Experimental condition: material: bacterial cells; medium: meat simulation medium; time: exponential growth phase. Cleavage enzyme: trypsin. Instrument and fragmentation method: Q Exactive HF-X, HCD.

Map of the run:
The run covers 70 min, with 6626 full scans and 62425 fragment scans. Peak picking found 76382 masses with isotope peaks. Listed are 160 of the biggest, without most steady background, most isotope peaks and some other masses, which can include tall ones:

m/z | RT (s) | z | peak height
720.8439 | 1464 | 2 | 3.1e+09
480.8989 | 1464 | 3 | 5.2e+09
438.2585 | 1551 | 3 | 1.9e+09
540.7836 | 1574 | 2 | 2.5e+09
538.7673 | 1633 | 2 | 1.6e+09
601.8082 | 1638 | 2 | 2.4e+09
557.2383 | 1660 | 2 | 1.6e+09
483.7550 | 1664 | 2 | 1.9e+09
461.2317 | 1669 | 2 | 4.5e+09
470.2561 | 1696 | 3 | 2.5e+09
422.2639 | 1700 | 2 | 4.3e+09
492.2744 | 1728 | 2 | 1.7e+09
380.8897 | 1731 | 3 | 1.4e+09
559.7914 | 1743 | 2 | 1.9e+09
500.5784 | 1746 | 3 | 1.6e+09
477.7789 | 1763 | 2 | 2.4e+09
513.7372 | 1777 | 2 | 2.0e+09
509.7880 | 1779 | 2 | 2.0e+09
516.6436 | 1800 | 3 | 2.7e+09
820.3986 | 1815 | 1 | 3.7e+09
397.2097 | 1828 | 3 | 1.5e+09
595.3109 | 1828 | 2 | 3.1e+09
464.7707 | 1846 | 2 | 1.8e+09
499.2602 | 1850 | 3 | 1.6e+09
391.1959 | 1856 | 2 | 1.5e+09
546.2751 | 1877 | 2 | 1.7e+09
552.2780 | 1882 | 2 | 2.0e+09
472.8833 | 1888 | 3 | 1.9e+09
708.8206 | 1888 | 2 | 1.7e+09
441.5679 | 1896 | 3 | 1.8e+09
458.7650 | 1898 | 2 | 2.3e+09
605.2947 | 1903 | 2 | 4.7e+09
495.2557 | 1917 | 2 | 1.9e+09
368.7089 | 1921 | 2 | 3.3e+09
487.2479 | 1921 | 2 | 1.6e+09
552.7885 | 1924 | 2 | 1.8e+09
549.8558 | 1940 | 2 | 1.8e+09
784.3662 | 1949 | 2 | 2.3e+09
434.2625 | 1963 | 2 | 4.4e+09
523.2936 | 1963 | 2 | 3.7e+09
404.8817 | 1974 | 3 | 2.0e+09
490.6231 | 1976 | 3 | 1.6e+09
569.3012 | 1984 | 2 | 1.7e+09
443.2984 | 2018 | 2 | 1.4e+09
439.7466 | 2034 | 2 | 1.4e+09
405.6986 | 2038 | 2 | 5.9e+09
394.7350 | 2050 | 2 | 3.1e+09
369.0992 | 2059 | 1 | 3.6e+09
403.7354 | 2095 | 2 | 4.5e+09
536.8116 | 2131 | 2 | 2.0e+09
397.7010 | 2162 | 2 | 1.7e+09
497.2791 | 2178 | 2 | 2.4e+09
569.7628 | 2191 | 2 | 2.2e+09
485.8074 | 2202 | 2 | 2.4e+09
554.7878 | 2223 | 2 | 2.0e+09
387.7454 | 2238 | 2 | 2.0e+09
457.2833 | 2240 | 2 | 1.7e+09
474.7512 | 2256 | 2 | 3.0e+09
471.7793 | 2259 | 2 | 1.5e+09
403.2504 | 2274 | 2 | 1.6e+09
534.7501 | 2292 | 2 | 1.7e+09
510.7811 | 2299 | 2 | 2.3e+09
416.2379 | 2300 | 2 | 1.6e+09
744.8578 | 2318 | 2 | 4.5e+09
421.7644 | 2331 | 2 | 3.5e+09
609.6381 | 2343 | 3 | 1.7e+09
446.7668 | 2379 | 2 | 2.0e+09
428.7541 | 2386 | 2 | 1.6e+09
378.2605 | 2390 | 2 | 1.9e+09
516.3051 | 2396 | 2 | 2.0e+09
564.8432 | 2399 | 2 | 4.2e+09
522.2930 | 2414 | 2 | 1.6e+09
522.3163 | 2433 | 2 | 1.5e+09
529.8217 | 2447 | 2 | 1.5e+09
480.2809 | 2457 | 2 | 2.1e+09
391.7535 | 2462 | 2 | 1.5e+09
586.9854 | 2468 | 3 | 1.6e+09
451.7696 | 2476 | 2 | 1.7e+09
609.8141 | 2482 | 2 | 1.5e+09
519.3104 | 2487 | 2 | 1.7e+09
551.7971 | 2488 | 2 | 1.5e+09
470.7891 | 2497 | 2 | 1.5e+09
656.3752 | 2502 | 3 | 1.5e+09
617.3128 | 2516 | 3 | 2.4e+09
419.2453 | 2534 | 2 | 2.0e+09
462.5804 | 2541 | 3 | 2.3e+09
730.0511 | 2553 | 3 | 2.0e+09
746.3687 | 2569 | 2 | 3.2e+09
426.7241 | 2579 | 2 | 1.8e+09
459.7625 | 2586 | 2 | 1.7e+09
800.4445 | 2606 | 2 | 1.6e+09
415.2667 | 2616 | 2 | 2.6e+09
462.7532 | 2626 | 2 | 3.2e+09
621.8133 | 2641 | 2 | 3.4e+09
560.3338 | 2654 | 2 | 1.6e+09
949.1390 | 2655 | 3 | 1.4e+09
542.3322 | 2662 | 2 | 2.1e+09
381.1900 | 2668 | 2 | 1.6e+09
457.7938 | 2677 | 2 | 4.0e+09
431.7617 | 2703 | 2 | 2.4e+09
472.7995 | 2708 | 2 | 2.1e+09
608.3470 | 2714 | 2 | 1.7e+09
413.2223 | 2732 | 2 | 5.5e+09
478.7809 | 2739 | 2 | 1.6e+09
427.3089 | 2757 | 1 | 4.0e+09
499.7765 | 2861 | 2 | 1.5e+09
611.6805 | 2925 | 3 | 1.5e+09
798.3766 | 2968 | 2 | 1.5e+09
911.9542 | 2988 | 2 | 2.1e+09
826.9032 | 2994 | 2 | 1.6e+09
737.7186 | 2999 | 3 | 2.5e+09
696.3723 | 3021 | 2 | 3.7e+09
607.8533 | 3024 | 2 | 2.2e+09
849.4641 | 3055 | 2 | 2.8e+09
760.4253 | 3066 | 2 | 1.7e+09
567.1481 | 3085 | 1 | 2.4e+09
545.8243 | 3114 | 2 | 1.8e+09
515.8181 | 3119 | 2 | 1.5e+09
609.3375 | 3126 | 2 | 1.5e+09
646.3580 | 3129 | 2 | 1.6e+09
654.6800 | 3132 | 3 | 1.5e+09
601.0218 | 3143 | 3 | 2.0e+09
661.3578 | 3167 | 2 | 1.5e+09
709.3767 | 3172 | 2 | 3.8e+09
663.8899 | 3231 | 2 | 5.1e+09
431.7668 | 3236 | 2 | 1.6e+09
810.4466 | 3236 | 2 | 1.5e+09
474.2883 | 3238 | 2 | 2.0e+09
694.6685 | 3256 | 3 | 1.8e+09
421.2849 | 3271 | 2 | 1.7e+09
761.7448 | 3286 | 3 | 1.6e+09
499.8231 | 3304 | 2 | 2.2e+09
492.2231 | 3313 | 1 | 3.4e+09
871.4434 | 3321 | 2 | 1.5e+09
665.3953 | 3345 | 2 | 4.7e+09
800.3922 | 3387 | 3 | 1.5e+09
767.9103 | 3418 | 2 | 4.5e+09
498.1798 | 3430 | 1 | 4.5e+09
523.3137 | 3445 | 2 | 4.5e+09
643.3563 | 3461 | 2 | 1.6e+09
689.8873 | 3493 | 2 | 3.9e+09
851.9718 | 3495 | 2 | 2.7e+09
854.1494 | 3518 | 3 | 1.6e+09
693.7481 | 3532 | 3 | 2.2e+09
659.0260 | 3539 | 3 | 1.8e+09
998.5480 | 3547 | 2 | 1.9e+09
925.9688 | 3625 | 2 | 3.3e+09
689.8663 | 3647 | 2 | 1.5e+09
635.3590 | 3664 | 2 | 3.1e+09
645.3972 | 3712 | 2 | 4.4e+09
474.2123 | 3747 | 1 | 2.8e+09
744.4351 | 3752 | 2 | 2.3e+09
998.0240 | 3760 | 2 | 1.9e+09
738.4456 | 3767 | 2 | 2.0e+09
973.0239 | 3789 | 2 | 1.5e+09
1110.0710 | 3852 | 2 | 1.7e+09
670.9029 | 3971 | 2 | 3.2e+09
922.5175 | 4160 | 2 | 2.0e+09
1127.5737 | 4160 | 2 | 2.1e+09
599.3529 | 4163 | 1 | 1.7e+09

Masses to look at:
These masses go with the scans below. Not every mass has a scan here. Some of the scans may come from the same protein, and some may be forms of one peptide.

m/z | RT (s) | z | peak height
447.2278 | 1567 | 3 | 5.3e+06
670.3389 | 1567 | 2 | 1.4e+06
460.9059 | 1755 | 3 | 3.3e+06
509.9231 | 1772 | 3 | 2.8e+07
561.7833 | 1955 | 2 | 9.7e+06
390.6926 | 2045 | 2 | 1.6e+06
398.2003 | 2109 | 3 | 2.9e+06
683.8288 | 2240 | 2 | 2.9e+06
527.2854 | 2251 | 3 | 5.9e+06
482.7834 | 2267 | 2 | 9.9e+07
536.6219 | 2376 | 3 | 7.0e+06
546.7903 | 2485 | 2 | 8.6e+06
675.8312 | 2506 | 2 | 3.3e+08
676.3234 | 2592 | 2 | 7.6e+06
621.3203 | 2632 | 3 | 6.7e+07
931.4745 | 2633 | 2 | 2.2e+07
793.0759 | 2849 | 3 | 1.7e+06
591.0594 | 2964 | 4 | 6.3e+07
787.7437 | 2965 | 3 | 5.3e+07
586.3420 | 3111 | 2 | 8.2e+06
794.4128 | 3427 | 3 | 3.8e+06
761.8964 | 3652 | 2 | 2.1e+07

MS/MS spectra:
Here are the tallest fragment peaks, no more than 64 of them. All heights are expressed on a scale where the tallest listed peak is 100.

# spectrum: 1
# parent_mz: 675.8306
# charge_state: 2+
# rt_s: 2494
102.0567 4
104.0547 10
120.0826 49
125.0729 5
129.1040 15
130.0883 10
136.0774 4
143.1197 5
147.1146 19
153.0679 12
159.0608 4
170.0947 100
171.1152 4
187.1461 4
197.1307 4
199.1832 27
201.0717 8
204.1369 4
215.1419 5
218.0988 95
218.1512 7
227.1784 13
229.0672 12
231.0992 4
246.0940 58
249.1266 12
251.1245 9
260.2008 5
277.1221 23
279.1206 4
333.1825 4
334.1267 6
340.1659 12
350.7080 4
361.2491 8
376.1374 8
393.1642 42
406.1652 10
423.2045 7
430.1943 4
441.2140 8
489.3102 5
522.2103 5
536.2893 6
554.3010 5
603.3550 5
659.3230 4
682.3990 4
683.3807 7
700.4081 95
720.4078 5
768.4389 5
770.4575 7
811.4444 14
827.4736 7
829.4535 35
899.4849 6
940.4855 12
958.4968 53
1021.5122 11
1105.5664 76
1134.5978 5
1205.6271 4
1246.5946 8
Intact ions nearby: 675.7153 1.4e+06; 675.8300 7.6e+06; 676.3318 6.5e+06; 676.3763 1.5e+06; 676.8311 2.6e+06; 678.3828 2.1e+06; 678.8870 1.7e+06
Assignment: NMFEEPNQTIK
Certainty: possible
Runners-up: NMFEEPNQTLK, possible
Source protein: Pyruvate dehydrogenase E1 component subunit alpha (pdhA, A0AAW9K911)
Peak assignments (first sequence):
102.06: imm E
104.05: imm M
120.08: imm F
129.10: y1-H2O
130.09: y1-NH3
147.11: y1
187.15: internal TI-CO
197.13: internal TI-H2O
215.14: internal TI
218.10: a2
229.07: b2-NH3
246.09: b2
249.13: internal FE-CO
251.12: internal MF-CO
260.20: y2
277.12: internal FE
279.12: internal MF
340.17: internal PNQ
350.71: y6++
361.25: y3
376.14: b3-NH3
393.16: b3
406.17: internal FEE
441.21: internal PNQT
489.31: y4
522.21: b4
554.30: internal PNQTI
603.36: y5
682.40: y6-H2O
683.38: y6-NH3
700.41: y6
811.44: y7-H2O
829.45: y7
940.49: y8-H2O
958.50: y8
1105.57: y9

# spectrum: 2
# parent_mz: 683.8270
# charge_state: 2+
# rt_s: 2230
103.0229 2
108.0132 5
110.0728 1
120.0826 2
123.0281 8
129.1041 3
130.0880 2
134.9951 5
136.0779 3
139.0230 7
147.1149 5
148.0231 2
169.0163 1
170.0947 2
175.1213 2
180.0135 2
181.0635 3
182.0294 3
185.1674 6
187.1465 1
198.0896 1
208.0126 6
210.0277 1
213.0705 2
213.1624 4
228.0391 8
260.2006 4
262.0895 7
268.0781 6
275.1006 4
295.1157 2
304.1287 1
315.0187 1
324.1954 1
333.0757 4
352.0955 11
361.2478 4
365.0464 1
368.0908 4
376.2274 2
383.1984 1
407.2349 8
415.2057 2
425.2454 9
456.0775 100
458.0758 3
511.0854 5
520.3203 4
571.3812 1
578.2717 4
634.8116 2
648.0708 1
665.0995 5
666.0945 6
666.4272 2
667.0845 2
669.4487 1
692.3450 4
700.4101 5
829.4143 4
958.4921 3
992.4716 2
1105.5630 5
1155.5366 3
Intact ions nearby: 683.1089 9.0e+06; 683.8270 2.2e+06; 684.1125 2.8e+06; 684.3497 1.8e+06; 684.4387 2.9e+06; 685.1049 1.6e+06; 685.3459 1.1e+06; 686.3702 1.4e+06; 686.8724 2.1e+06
Assignment: NM[Oxidation]FEEPNQTIK
Certainty: possible
Runners-up: NM[Oxidation]FEEPNQTLK, possible
Source protein: Pyruvate dehydrogenase E1 component subunit alpha (pdhA, A0AAW9K911)
Peak assignments (first sequence):
120.08: imm F
129.10: y1-H2O
130.09: y1-NH3
147.11: y1
198.09: b2-CH4SO
260.20: y2
262.09: b2
361.25: y3
700.41: y6
958.49: y8
1105.56: y9

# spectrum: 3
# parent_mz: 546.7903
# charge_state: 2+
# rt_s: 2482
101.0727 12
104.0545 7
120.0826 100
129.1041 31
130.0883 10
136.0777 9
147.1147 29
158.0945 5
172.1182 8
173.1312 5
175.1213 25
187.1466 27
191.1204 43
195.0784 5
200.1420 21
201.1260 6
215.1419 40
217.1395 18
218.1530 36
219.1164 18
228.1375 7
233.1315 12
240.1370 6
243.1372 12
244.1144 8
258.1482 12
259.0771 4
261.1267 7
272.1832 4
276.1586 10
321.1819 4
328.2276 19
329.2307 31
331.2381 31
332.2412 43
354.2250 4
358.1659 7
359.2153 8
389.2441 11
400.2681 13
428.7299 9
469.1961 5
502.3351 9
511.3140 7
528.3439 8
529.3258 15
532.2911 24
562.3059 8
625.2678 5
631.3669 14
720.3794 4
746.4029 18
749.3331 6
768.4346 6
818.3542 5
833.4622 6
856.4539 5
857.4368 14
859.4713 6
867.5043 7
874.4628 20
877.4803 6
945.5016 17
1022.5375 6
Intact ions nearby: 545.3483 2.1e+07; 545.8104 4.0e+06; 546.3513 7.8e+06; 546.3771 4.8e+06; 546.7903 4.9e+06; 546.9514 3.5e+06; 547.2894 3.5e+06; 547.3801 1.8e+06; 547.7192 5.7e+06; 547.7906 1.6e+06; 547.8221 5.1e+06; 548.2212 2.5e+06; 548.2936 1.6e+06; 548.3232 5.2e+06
Assignment: FAQDELLEK
Certainty: confident
Runners-up: none
Source protein: Uncharacterized protein (RAK27_04780, A0AAW9JR22)
Peak assignments:
101.07: imm Q
120.08: imm F
129.10: y1-H2O
130.09: y1-NH3
147.11: y1
191.12: a2
219.12: b2
258.15: y2-H2O
276.16: y2
358.17: internal DEL
389.24: y3
428.73: y7-H2O++
502.34: y4
746.40: y6
856.45: y7-H2O
857.44: y7-NH3
874.46: y7
945.50: y8

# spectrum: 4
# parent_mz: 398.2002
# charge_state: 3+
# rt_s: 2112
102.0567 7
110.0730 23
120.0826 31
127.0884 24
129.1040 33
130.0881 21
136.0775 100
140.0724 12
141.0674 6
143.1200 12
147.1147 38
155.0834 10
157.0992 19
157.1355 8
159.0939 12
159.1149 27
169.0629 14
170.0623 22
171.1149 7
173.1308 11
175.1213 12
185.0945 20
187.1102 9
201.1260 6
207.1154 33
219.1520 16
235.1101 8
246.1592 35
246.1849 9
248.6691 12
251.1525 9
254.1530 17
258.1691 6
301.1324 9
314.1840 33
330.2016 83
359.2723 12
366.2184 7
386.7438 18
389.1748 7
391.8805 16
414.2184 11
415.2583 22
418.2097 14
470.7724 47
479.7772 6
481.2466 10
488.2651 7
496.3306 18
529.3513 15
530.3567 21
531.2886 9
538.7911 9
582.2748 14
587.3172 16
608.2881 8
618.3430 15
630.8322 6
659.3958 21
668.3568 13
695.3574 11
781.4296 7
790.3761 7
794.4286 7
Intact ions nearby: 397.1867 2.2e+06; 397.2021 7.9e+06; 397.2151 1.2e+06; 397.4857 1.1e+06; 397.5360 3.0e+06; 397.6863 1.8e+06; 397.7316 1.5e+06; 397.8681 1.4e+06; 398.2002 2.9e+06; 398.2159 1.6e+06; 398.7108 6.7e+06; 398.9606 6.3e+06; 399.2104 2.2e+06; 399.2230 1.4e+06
Assignment: ETDDIWEKR via the M+1 peak
Certainty: possible
Runners-up: none
Source protein: Pyruvate dehydrogenase E1 component subunit alpha (pdhA, A0AAW9K911), if the peptide is right
Peak assignments:
102.06: a1
159.09: imm W
175.12: y1
366.22: y5++
481.25: y7++
618.34: y4

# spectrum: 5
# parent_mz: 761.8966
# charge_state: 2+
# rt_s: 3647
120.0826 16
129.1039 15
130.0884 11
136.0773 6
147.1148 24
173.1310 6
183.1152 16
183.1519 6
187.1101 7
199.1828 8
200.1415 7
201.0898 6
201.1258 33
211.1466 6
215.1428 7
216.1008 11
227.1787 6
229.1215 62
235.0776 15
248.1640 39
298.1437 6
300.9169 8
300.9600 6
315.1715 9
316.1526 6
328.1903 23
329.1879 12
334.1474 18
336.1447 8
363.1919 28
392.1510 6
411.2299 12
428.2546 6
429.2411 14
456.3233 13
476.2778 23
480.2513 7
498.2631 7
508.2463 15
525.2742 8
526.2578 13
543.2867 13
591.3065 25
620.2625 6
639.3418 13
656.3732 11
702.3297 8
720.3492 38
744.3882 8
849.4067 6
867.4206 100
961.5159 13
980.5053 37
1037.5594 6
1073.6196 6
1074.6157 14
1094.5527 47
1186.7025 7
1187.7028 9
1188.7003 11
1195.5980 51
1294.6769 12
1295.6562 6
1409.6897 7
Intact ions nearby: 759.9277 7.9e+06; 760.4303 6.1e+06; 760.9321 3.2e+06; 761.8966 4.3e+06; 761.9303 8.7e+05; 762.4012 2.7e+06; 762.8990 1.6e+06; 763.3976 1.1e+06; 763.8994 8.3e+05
Assignment: LDVTNLFEDIDTK
Certainty: confident
Runners-up: none
Source protein: Uncharacterized protein (RAK27_04780, A0AAW9JR22)
Peak assignments:
120.08: imm F
129.10: y1-H2O
130.09: y1-NH3
147.11: y1
201.13: a2
216.10: internal TN
229.12: b2
248.16: y2
298.14: internal DVT-H2O
315.17: internal VTN
316.15: internal DVT
328.19: b3
329.19: internal TNL
363.19: y3
392.15: internal FED
411.23: b4-H2O
428.25: internal VTNL
429.24: b4
476.28: y4
525.27: b5-H2O
526.26: b5-NH3
543.29: b5
591.31: y5
639.34: b6-NH3
656.37: b6
720.35: y6
849.41: y7-H2O
867.42: y7
980.51: y8
1094.55: y9
1195.60: y10
1294.68: y11
1409.69: y12

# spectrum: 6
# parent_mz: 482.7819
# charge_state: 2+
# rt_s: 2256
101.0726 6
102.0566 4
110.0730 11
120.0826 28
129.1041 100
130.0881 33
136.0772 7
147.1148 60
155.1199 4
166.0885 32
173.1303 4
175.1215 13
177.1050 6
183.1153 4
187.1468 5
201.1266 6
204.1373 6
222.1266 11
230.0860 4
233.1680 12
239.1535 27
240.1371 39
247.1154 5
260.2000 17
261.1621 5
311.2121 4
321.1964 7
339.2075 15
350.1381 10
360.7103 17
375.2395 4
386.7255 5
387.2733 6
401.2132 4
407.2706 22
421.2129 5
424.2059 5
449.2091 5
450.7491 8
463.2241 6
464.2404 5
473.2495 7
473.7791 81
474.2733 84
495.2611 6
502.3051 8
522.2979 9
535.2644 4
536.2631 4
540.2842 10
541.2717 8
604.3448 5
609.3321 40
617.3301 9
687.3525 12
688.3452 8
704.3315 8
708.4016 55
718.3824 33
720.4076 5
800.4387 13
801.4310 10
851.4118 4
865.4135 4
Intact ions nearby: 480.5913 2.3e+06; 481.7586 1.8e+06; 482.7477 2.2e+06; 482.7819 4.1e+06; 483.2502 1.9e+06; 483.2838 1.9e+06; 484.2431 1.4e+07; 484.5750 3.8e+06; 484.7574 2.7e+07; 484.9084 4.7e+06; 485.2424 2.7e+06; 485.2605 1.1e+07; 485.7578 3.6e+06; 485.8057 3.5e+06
Assignment: QKVSDFLK
Certainty: confident
Runners-up: none
Source protein: Pyruvate dehydrogenase E1 component subunit alpha (pdhA, A0AAW9K911)
Peak assignments:
101.07: a1
120.08: imm F
129.10: y1-H2O
130.09: y1-NH3
147.11: y1
233.17: internal FL-CO
239.15: b2-H2O
240.14: b2-NH3
260.20: y2
261.16: internal FL
339.21: b3-NH3
350.14: internal SDF
401.21: b7-NH3++
407.27: y3
449.21: internal VSDF
463.22: internal SDFL
473.78: precursor-H2O++
474.27: precursor-NH3++
522.30: y4
540.28: b5-H2O
541.27: b5-NH3
609.33: y5
687.35: b6-H2O
688.35: b6-NH3
708.40: y6
800.44: b7-H2O
801.43: b7-NH3

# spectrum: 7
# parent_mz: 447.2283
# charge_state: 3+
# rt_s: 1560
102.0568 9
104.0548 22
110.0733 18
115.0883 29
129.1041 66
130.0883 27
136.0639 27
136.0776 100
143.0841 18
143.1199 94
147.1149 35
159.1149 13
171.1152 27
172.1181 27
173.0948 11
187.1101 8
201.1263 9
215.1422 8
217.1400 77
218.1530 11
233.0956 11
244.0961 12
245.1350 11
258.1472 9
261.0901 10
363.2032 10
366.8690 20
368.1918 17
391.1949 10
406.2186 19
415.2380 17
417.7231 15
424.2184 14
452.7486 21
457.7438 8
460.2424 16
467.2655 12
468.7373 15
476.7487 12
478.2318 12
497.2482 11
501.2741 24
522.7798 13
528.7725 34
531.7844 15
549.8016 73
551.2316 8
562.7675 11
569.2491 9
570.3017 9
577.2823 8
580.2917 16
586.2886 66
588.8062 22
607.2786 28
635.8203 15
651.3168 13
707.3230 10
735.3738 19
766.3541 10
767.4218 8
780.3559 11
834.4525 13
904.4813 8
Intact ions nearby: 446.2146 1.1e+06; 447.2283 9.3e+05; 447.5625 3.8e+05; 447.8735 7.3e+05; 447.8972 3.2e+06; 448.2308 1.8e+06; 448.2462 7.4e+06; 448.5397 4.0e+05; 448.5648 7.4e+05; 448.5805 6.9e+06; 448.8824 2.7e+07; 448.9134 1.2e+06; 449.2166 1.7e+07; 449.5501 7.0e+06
Assignment: YNEVVKEDSTR
Certainty: confident
Runners-up: none
Source protein: Uncharacterized protein (RAK27_04780, A0AAW9JR22)
Peak assignments:
102.06: imm E
136.08: imm Y
261.09: b2-NH3
363.20: y3
368.19: y6++
417.72: y7++
467.27: y8++
478.23: y4
522.78: y9-H2O++
531.78: y9++
580.29: y10-NH3++
588.81: y10++
607.28: y5
735.37: y6
834.45: y7

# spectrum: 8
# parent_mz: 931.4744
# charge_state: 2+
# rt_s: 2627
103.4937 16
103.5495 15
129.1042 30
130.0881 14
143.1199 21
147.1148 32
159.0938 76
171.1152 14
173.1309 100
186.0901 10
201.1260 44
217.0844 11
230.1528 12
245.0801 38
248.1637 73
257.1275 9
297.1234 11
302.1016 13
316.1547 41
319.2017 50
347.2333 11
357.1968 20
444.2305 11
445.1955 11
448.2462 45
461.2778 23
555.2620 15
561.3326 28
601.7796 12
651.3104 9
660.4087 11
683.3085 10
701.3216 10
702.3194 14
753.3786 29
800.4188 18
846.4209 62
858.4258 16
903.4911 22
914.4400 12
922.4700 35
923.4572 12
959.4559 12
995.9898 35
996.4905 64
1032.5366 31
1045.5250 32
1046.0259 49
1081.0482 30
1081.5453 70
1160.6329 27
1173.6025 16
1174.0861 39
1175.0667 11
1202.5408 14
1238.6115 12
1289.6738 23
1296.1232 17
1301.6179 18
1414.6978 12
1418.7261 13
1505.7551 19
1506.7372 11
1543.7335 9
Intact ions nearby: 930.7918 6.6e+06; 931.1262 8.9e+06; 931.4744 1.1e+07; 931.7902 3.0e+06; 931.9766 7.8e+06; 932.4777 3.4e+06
Assignment: GIWSEEKENEVIEATK
Certainty: confident
Runners-up: none
Source protein: Pyruvate dehydrogenase E1 component subunit alpha (pdhA, A0AAW9K911)
Peak assignments:
129.10: y1-H2O
130.09: y1-NH3
143.12: a2
147.11: y1
159.09: imm W
171.12: b2
217.08: internal SE
230.15: y2-H2O
248.16: y2
319.20: y3
357.20: b3
444.23: b4
448.25: y4
555.26: b5-H2O
561.33: y5
601.78: b10++
651.31: b11++
702.32: b6
753.38: y13++
846.42: y14++
858.43: b15++
903.49: y8
922.47: precursor-H2O++
959.46: b8
1032.54: y9
1160.63: y10
1202.54: b10
1289.67: y11
1301.62: b11
1414.70: b12
1418.73: y12
1505.76: y13
Apparently also in the isolation window: SLDEGQAVEFDTEEGNRGPQAVNVTK [z=3] - b2 201.13, b3 316.15, y3 347.23, b4 445.20, y4 461.28, b7 701.32

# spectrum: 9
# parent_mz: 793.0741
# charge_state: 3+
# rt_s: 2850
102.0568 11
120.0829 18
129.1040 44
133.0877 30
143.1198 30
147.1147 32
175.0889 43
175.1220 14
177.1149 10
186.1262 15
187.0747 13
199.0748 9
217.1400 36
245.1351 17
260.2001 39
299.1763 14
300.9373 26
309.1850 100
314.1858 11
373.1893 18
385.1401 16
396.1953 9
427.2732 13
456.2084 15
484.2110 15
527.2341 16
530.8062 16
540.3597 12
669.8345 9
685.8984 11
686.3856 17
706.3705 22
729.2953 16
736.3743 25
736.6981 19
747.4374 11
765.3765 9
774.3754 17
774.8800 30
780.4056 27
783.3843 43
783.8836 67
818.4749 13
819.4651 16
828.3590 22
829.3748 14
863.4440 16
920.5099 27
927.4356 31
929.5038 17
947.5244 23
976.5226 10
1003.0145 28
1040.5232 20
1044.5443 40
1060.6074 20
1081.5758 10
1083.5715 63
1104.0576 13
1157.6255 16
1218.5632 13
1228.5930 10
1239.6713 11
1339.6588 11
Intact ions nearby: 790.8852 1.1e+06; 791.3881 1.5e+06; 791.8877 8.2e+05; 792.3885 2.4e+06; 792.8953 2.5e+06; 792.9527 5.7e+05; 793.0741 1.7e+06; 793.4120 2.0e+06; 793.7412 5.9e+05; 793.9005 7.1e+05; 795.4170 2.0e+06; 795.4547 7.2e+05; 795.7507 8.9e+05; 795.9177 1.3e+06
Assignment: GIW[Oxidation]SEEKENEVIEATKEEIK
Certainty: possible
Runners-up: none
Source protein: Pyruvate dehydrogenase E1 component subunit alpha (pdhA, A0AAW9K911), if the peptide is right
Peak assignments:
102.06: imm E
129.10: y1-H2O
143.12: a2
147.11: y1
260.20: y2
373.19: b3
530.81: y9++
736.37: y18+++
747.44: y6
818.47: y7
829.37: b7-NH3
929.50: y8-H2O
947.52: y8
1003.01: y17++
1060.61: y9
1104.06: y18++
1218.56: b10

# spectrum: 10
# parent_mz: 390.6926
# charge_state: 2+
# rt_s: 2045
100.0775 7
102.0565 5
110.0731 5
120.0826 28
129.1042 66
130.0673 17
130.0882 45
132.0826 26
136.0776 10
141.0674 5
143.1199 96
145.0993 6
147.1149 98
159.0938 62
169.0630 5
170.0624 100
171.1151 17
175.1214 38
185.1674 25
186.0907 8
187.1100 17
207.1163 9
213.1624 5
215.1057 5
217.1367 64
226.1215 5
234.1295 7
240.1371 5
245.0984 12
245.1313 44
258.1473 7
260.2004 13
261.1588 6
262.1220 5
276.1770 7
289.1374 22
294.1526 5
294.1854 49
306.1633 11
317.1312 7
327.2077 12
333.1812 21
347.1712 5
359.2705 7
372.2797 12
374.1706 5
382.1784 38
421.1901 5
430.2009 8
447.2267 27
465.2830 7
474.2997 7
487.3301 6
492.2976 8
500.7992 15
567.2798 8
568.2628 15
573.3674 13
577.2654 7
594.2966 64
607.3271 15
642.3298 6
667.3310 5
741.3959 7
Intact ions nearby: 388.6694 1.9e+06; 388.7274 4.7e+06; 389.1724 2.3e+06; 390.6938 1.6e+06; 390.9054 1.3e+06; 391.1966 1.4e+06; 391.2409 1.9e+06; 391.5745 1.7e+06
Assignment: no reliable match

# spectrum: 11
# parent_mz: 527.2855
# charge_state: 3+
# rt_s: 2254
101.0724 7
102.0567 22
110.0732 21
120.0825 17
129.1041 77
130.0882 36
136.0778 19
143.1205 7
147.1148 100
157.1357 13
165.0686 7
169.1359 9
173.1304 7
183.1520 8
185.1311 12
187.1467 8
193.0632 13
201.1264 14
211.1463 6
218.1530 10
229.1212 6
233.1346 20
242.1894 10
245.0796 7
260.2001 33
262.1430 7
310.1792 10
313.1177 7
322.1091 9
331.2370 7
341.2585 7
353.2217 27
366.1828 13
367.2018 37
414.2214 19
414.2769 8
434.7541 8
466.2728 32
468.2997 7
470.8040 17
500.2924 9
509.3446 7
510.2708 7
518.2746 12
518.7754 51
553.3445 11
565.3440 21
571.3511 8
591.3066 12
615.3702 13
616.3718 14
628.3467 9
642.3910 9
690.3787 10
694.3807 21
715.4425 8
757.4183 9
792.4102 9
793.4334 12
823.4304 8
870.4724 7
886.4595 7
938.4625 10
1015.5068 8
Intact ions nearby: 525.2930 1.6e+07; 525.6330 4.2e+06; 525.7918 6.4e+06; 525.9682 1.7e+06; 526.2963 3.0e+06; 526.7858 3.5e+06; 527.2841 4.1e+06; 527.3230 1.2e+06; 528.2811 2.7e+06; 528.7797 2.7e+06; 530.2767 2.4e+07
Assignment: KIVETADEEVVGYK
Certainty: confident
Runners-up: none
Source protein: Uncharacterized protein (RAK27_04780, A0AAW9JR22)
Peak assignments:
102.06: imm E
129.10: y1-H2O
130.09: y1-NH3
136.08: imm Y
147.11: y1
242.19: b2
310.18: y2
341.26: b3
367.20: y3
466.27: y4
553.34: b5-H2O
565.34: y5
571.35: b5
642.39: b6
694.38: y6
757.42: b7
823.43: y7
886.46: b8
938.46: y8
1015.51: b9

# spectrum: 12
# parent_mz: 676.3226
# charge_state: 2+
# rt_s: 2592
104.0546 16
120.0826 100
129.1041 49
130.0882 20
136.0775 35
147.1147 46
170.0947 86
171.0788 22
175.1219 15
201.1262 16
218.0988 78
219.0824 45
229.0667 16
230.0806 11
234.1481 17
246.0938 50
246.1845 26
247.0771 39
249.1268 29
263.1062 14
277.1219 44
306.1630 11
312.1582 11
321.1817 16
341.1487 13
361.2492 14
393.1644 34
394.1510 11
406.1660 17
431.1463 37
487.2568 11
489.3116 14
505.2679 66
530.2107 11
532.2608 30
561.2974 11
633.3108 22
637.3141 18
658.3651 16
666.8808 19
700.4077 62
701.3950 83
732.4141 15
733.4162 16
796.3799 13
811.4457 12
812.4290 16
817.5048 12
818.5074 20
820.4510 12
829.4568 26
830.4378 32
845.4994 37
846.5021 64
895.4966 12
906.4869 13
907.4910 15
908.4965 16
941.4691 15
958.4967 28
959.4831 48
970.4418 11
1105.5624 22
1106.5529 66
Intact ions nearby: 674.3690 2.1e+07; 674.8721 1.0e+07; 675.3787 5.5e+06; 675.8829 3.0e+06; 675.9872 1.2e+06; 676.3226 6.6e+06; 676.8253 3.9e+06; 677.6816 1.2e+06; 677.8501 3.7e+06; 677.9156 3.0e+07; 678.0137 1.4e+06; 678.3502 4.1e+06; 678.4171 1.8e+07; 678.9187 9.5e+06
Assignment: NMFEEPN[Deamidated]QTIK
Certainty: possible
Runners-up: NMFEEPN[Deamidated]QTLK, possible
Source protein: Pyruvate dehydrogenase E1 component subunit alpha (pdhA, A0AAW9K911)
Peak assignments (first sequence):
104.05: imm M
120.08: imm F
129.10: y1-H2O
130.09: y1-NH3
147.11: y1
218.10: a2
229.07: b2-NH3
246.09: b2
341.15: internal PN[Deamidated]Q
361.25: y3
393.16: b3
406.17: internal FEE
489.31: y4
701.40: y6
812.43: y7-H2O
830.44: y7
941.47: y8-H2O
959.48: y8
1106.55: y9

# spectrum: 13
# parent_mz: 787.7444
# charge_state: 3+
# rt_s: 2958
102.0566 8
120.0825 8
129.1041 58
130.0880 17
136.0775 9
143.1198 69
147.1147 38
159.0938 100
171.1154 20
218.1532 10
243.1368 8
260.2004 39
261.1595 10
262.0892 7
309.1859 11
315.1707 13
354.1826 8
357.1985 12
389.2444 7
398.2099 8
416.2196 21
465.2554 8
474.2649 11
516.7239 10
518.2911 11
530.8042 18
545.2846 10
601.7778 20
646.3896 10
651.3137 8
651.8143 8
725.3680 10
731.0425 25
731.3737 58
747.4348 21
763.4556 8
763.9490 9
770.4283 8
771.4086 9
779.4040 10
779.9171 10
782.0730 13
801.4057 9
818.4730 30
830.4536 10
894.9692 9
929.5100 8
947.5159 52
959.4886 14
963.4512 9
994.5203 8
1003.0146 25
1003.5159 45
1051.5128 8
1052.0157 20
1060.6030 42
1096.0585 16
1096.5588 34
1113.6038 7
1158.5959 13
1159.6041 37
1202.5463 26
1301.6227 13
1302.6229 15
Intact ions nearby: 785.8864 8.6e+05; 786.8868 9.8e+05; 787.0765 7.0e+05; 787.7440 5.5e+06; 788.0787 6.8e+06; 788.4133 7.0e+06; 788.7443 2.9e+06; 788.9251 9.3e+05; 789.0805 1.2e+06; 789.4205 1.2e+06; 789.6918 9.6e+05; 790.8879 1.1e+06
Relative to scan 8, the neutral mass is about 499.28 Da heavier. Recurring here: scan 8's b2, b3, b10, b10++, b11, b11++ and y1. Shifted by that mass, divided by the ion's charge: scan 8's y2 to 747.43 (y6 here), y3 to 818.47 (y7 here), y4 to 947.52 (y8 here), y5 to 1060.60 (y9 here), y13++ to 1003.01 (y17++ here).
Assignment: GIWSEEKENEVIEATKEEIK
Certainty: confident
Runners-up: none
Source protein: Pyruvate dehydrogenase E1 component subunit alpha (pdhA, A0AAW9K911)
Peak assignments:
102.06: imm E
129.10: y1-H2O
130.09: y1-NH3
143.12: a2
147.11: y1
159.09: imm W
171.12: b2
243.14: internal IE
260.20: y2
357.20: b3
389.24: y3
465.26: y8-H2O++
474.26: y8++
518.29: y4
530.80: y9++
601.78: b10++
646.39: y5
651.31: b11++
651.81: b11++ isotope
731.04: y18+++
731.37: y18+++ isotope
747.43: y6
782.07: precursor-NH3+++
818.47: y7
830.45: y14++
894.97: y15++
929.51: y8-H2O
947.52: y8
959.49: y16++
1003.01: y17++
1003.52: y17++ isotope
1051.51: b18++
1052.02: b18++ isotope
1060.60: y9
1096.06: y18++
1096.56: y18++ isotope
1202.55: b10
1301.62: b11
1302.62: b11 isotope

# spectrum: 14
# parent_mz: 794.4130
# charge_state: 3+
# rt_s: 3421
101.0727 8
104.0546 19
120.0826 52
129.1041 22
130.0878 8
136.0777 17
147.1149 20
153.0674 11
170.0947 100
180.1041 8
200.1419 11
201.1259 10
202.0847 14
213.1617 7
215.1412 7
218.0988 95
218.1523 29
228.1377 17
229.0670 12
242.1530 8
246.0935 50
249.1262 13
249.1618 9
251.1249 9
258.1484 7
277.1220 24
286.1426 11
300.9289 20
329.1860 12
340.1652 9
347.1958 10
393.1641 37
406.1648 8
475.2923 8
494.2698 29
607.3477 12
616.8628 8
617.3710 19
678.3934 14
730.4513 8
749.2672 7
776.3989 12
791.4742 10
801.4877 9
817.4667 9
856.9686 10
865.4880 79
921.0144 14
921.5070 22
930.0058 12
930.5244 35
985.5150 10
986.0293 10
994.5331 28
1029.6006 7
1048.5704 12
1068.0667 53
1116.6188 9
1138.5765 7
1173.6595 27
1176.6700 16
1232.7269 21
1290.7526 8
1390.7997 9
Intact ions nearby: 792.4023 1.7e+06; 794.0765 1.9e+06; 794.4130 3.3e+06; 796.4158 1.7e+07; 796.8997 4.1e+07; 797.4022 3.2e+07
Assignment: NMFEEPNQTIKEQIAIFEAK via the M+1 peak
Certainty: possible
Runners-up: NMFEEPNQTLKEQIAIFEAK via the M+1 peak, possible
Source protein: Pyruvate dehydrogenase E1 component subunit alpha (pdhA, A0AAW9K911)
Peak assignments (first sequence):
101.07: imm Q
104.05: imm M
120.08: imm F
129.10: y1-H2O
130.09: y1-NH3
147.11: y1
200.14: y2-H2O
201.13: y2-NH3
215.14: internal TI
218.10: a2
218.15: y2
229.07: b2-NH3
242.15: internal QI
246.09: b2
249.13: internal FE-CO
258.15: internal KE
277.12: internal FE
329.19: y3-H2O
340.17: internal PNQ
347.20: y3
393.16: b3
406.16: internal FEE
494.27: y4
607.35: y5
678.39: y6
791.47: y7
856.97: y15-NH3++
865.49: y15++
921.01: y16-H2O++
921.51: y16-NH3++
930.01: y16++
985.52: y17-H2O++
986.03: y17-NH3++
994.53: y17++
1048.57: y9
1068.07: y18++
1176.67: y10
1390.80: y12

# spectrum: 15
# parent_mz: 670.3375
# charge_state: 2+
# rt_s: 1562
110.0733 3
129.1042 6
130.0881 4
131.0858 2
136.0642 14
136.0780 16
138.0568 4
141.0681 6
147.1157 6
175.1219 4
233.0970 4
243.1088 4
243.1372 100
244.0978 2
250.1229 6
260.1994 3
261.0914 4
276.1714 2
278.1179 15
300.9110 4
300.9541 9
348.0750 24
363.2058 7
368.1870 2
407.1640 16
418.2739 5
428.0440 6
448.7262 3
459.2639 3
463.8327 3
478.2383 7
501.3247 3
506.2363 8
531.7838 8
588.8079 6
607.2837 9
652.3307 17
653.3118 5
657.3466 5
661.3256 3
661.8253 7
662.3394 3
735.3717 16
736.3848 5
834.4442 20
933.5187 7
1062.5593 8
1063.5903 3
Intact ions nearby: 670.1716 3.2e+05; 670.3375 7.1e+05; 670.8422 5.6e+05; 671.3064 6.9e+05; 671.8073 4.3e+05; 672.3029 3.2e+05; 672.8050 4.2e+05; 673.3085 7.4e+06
The same neutral mass as scan 7, in a different charge state and at about the same time. Shared peaks include that scan's y3, y4, y5, y6, y6++, y7, y9++ and y10++.
Assignment: YNEVVKEDSTR
Certainty: confident
Runners-up: none
Source protein: Uncharacterized protein (RAK27_04780, A0AAW9JR22)
Peak assignments:
136.08: imm Y
175.12: y1
250.12: a2
261.09: b2-NH3
276.17: y2
278.12: b2
363.21: y3
368.19: y6++
407.16: b3
478.24: y4
506.24: b4
531.78: y9++
588.81: y10++
607.28: y5
661.83: precursor-NH3++
735.37: y6
834.44: y7
933.52: y8
1062.56: y9

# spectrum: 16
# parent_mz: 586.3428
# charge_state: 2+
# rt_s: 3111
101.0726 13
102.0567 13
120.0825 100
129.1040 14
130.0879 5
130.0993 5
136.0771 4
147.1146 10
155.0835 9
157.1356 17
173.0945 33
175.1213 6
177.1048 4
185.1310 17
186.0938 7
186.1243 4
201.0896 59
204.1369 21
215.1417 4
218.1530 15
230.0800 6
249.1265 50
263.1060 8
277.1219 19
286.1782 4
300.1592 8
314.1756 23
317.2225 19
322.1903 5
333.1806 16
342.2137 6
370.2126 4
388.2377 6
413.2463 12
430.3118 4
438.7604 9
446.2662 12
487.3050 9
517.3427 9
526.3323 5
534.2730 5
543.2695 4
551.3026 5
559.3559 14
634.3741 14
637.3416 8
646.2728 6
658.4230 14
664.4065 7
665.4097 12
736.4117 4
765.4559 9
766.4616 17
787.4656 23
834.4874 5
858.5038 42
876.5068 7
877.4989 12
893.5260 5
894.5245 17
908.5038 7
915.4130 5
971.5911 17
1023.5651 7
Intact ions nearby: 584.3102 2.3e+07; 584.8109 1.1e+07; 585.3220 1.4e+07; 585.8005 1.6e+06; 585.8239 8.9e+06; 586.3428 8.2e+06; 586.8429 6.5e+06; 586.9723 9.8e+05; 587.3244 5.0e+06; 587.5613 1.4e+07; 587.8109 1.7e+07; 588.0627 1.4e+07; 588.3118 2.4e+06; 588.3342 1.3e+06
Assignment: AEIAEVLIDAK
Certainty: confident
Runners-up: none
Source protein: Uncharacterized protein (RAK27_04780, A0AAW9JR22)
Peak assignments:
102.06: imm E
129.10: y1-H2O
130.09: y1-NH3
147.11: y1
173.09: a2
201.09: b2
218.15: y2
286.18: a3
300.16: internal AEV
314.18: b3
333.18: y3
413.25: internal IAEV
446.27: y4
559.36: y5
658.42: y6
787.47: y7
858.50: y8
971.59: y9
Apparently also in the isolation window: FEQTFSILGK [z=2] - y2 204.14, b2 277.12, y3 317.22, y5 517.34, y7 765.46, y8 893.53

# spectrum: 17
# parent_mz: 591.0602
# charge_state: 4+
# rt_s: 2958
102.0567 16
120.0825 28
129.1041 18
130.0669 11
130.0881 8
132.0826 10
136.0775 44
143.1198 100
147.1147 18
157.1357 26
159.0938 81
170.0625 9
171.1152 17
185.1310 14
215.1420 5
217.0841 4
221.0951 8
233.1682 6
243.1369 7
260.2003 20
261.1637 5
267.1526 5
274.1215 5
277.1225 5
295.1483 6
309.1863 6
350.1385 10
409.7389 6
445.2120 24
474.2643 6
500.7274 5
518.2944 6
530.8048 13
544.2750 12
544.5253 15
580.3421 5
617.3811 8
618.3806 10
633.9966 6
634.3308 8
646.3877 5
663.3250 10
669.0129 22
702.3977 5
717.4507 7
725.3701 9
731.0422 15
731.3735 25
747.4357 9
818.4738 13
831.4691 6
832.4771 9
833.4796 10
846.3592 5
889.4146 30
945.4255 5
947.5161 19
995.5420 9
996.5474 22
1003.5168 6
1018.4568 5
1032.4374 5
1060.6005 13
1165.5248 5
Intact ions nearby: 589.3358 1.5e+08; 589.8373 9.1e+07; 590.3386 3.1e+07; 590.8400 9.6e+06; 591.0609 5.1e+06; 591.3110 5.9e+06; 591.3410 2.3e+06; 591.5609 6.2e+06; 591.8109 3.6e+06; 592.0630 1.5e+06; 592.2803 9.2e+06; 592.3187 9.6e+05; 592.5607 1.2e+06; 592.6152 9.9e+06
The same neutral mass as scan 13, in a different charge state and at about the same time. Shared peaks include that scan's y5, y6, y7, y8, y8++, y9, y9++ and y18+++.
Assignment: GIWSEEKENEVIEATKEEIK
Certainty: confident
Runners-up: none
Source protein: Pyruvate dehydrogenase E1 component subunit alpha (pdhA, A0AAW9K911)
Peak assignments:
102.06: imm E
129.10: y1-H2O
130.09: y1-NH3
143.12: a2
147.11: y1
159.09: imm W
171.12: b2
215.14: internal IE-CO
217.08: internal SE
243.14: internal IE
260.20: y2
274.12: internal WS
409.74: y7++
474.26: y8++
518.29: y4
530.80: y9++
580.34: y10++
646.39: y5
669.01: y17+++
731.04: y18+++
731.37: y18+++ isotope
747.44: y6
818.47: y7
947.52: y8
1060.60: y9

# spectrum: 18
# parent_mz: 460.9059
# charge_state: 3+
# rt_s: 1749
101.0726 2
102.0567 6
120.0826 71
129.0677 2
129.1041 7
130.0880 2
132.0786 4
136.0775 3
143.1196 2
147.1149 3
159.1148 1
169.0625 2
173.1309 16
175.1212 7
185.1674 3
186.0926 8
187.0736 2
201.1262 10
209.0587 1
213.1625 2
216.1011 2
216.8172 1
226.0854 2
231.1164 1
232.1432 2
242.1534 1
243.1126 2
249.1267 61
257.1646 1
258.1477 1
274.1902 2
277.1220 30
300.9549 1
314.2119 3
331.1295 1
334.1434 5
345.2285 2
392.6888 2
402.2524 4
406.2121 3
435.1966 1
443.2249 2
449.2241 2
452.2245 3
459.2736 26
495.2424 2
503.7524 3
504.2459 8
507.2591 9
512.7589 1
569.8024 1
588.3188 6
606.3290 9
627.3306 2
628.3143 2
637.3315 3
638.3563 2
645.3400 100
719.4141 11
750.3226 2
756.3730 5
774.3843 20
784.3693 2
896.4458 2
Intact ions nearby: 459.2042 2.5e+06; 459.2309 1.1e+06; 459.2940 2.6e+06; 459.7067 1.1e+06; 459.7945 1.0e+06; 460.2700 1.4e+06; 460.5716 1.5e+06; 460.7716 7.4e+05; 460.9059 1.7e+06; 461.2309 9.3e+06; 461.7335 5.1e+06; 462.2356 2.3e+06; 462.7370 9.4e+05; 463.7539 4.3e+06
Assignment: NQIQEESFKEK via the M+1 peak
Certainty: likely
Runners-up: none
Source protein: Uncharacterized protein (RAK27_04780, A0AAW9JR22), if the peptide is right
Peak assignments:
101.07: imm Q
102.06: imm E
120.08: imm F
129.10: y1-H2O
130.09: y1-NH3
147.11: y1
226.09: b2-NH3
243.11: b2
258.15: y2-H2O
503.75: y8-H2O++
504.25: y8-NH3++
512.76: y8++
638.36: y5
896.45: y7

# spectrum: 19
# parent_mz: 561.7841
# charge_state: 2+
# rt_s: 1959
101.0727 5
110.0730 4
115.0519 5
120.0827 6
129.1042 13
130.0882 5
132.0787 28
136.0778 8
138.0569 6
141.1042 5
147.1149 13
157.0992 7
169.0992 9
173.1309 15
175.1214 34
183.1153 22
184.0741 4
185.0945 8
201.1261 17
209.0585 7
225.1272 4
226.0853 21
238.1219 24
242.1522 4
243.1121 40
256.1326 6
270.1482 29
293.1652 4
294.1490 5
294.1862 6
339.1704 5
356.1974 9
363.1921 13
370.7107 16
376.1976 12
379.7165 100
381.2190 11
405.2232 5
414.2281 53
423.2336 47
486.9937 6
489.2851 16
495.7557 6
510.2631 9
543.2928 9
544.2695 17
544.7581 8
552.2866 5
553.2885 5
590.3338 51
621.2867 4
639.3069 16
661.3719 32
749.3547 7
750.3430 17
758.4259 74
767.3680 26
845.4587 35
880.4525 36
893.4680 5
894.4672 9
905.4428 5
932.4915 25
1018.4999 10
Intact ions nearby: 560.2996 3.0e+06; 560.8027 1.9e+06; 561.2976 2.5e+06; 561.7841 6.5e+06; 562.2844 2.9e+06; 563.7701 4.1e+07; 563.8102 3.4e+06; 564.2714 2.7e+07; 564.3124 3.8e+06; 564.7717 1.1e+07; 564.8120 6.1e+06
Assignment: NQIQEESFK
Certainty: confident
Runners-up: none
Source protein: Uncharacterized protein (RAK27_04780, A0AAW9JR22)
Peak assignments:
101.07: imm Q
120.08: imm F
129.10: y1-H2O
130.09: y1-NH3
147.11: y1
226.09: b2-NH3
243.11: b2
294.19: y2
339.17: b3-NH3
356.20: b3
381.22: y3
495.76: y8-H2O++
510.26: y4
639.31: y5
749.35: y6-H2O
750.34: y6-NH3
767.37: y6
880.45: y7

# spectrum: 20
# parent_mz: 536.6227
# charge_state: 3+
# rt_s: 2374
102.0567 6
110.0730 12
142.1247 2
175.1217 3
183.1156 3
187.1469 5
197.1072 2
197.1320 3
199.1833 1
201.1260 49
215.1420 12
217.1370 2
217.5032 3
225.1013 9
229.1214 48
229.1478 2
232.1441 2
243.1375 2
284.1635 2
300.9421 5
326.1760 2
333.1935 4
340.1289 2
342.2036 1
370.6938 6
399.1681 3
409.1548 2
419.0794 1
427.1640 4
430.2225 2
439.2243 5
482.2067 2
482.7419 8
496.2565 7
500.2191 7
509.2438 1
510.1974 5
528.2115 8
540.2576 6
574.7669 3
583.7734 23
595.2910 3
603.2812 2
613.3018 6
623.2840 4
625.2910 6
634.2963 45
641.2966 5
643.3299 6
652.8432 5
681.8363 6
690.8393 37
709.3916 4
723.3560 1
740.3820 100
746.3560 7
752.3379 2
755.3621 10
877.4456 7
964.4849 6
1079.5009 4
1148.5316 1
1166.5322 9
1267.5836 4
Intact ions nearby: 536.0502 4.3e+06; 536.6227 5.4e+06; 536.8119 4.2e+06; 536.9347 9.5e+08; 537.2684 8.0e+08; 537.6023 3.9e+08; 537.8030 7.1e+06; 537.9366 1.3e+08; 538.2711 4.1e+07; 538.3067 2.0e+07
Assignment: no peptide assigned

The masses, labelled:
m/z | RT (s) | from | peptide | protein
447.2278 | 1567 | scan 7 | YNEVVKEDSTR | Uncharacterized protein (A0AAW9JR22)
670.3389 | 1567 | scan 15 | YNEVVKEDSTR | Uncharacterized protein (A0AAW9JR22)
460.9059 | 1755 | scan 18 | NQIQEESFKEK via the M+1 peak (uncertain) | Uncharacterized protein (A0AAW9JR22), if the peptide is right
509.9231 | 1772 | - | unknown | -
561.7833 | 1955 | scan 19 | NQIQEESFK | Uncharacterized protein (A0AAW9JR22)
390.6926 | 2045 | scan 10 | unknown | -
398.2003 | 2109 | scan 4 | ETDDIWEKR via the M+1 peak (only a guess) | pdhA, if the peptide is right
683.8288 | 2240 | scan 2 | NM[Oxidation]FEEPNQTIK (I or L uncertain) | pdhA
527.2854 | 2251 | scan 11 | KIVETADEEVVGYK | Uncharacterized protein (A0AAW9JR22)
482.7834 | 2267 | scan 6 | QKVSDFLK | pdhA
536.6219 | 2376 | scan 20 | unknown | -
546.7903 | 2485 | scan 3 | FAQDELLEK | Uncharacterized protein (A0AAW9JR22)
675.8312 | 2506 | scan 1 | NMFEEPNQTIK (I or L uncertain) | pdhA
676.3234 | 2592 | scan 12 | NMFEEPN[Deamidated]QTIK (I or L uncertain) | pdhA
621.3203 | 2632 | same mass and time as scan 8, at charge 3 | GIWSEEKENEVIEATK | pdhA
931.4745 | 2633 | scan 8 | GIWSEEKENEVIEATK | pdhA
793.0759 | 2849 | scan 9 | GIW[Oxidation]SEEKENEVIEATKEEIK (only a guess) | pdhA, if the peptide is right
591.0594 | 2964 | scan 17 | GIWSEEKENEVIEATKEEIK | pdhA
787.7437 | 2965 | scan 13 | GIWSEEKENEVIEATKEEIK | pdhA
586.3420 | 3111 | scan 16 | AEIAEVLIDAK | Uncharacterized protein (A0AAW9JR22)
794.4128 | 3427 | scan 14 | NMFEEPNQTIKEQIAIFEAK via the M+1 peak (I or L uncertain) | pdhA
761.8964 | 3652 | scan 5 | LDVTNLFEDIDTK | Uncharacterized protein (A0AAW9JR22)

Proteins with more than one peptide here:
- Scans 1, 2, 6, 8, 12, 13, 14 and 17: 5 peptides of Pyruvate dehydrogenase E1 component subunit alpha (pdhA, A0AAW9K911). These scans cover residues 309-328 and 340-367 of its 370 residues. Scans 4 and 9 may belong here too.
- Scans 3, 5, 7, 11, 15, 16 and 19: 6 peptides of Uncharacterized protein (RAK27_04780, A0AAW9JR22). These scans cover residues 38-46, 88-107, 134-144, 149-162 and 188-200 of its 220 residues. Scan 18 may belong here too.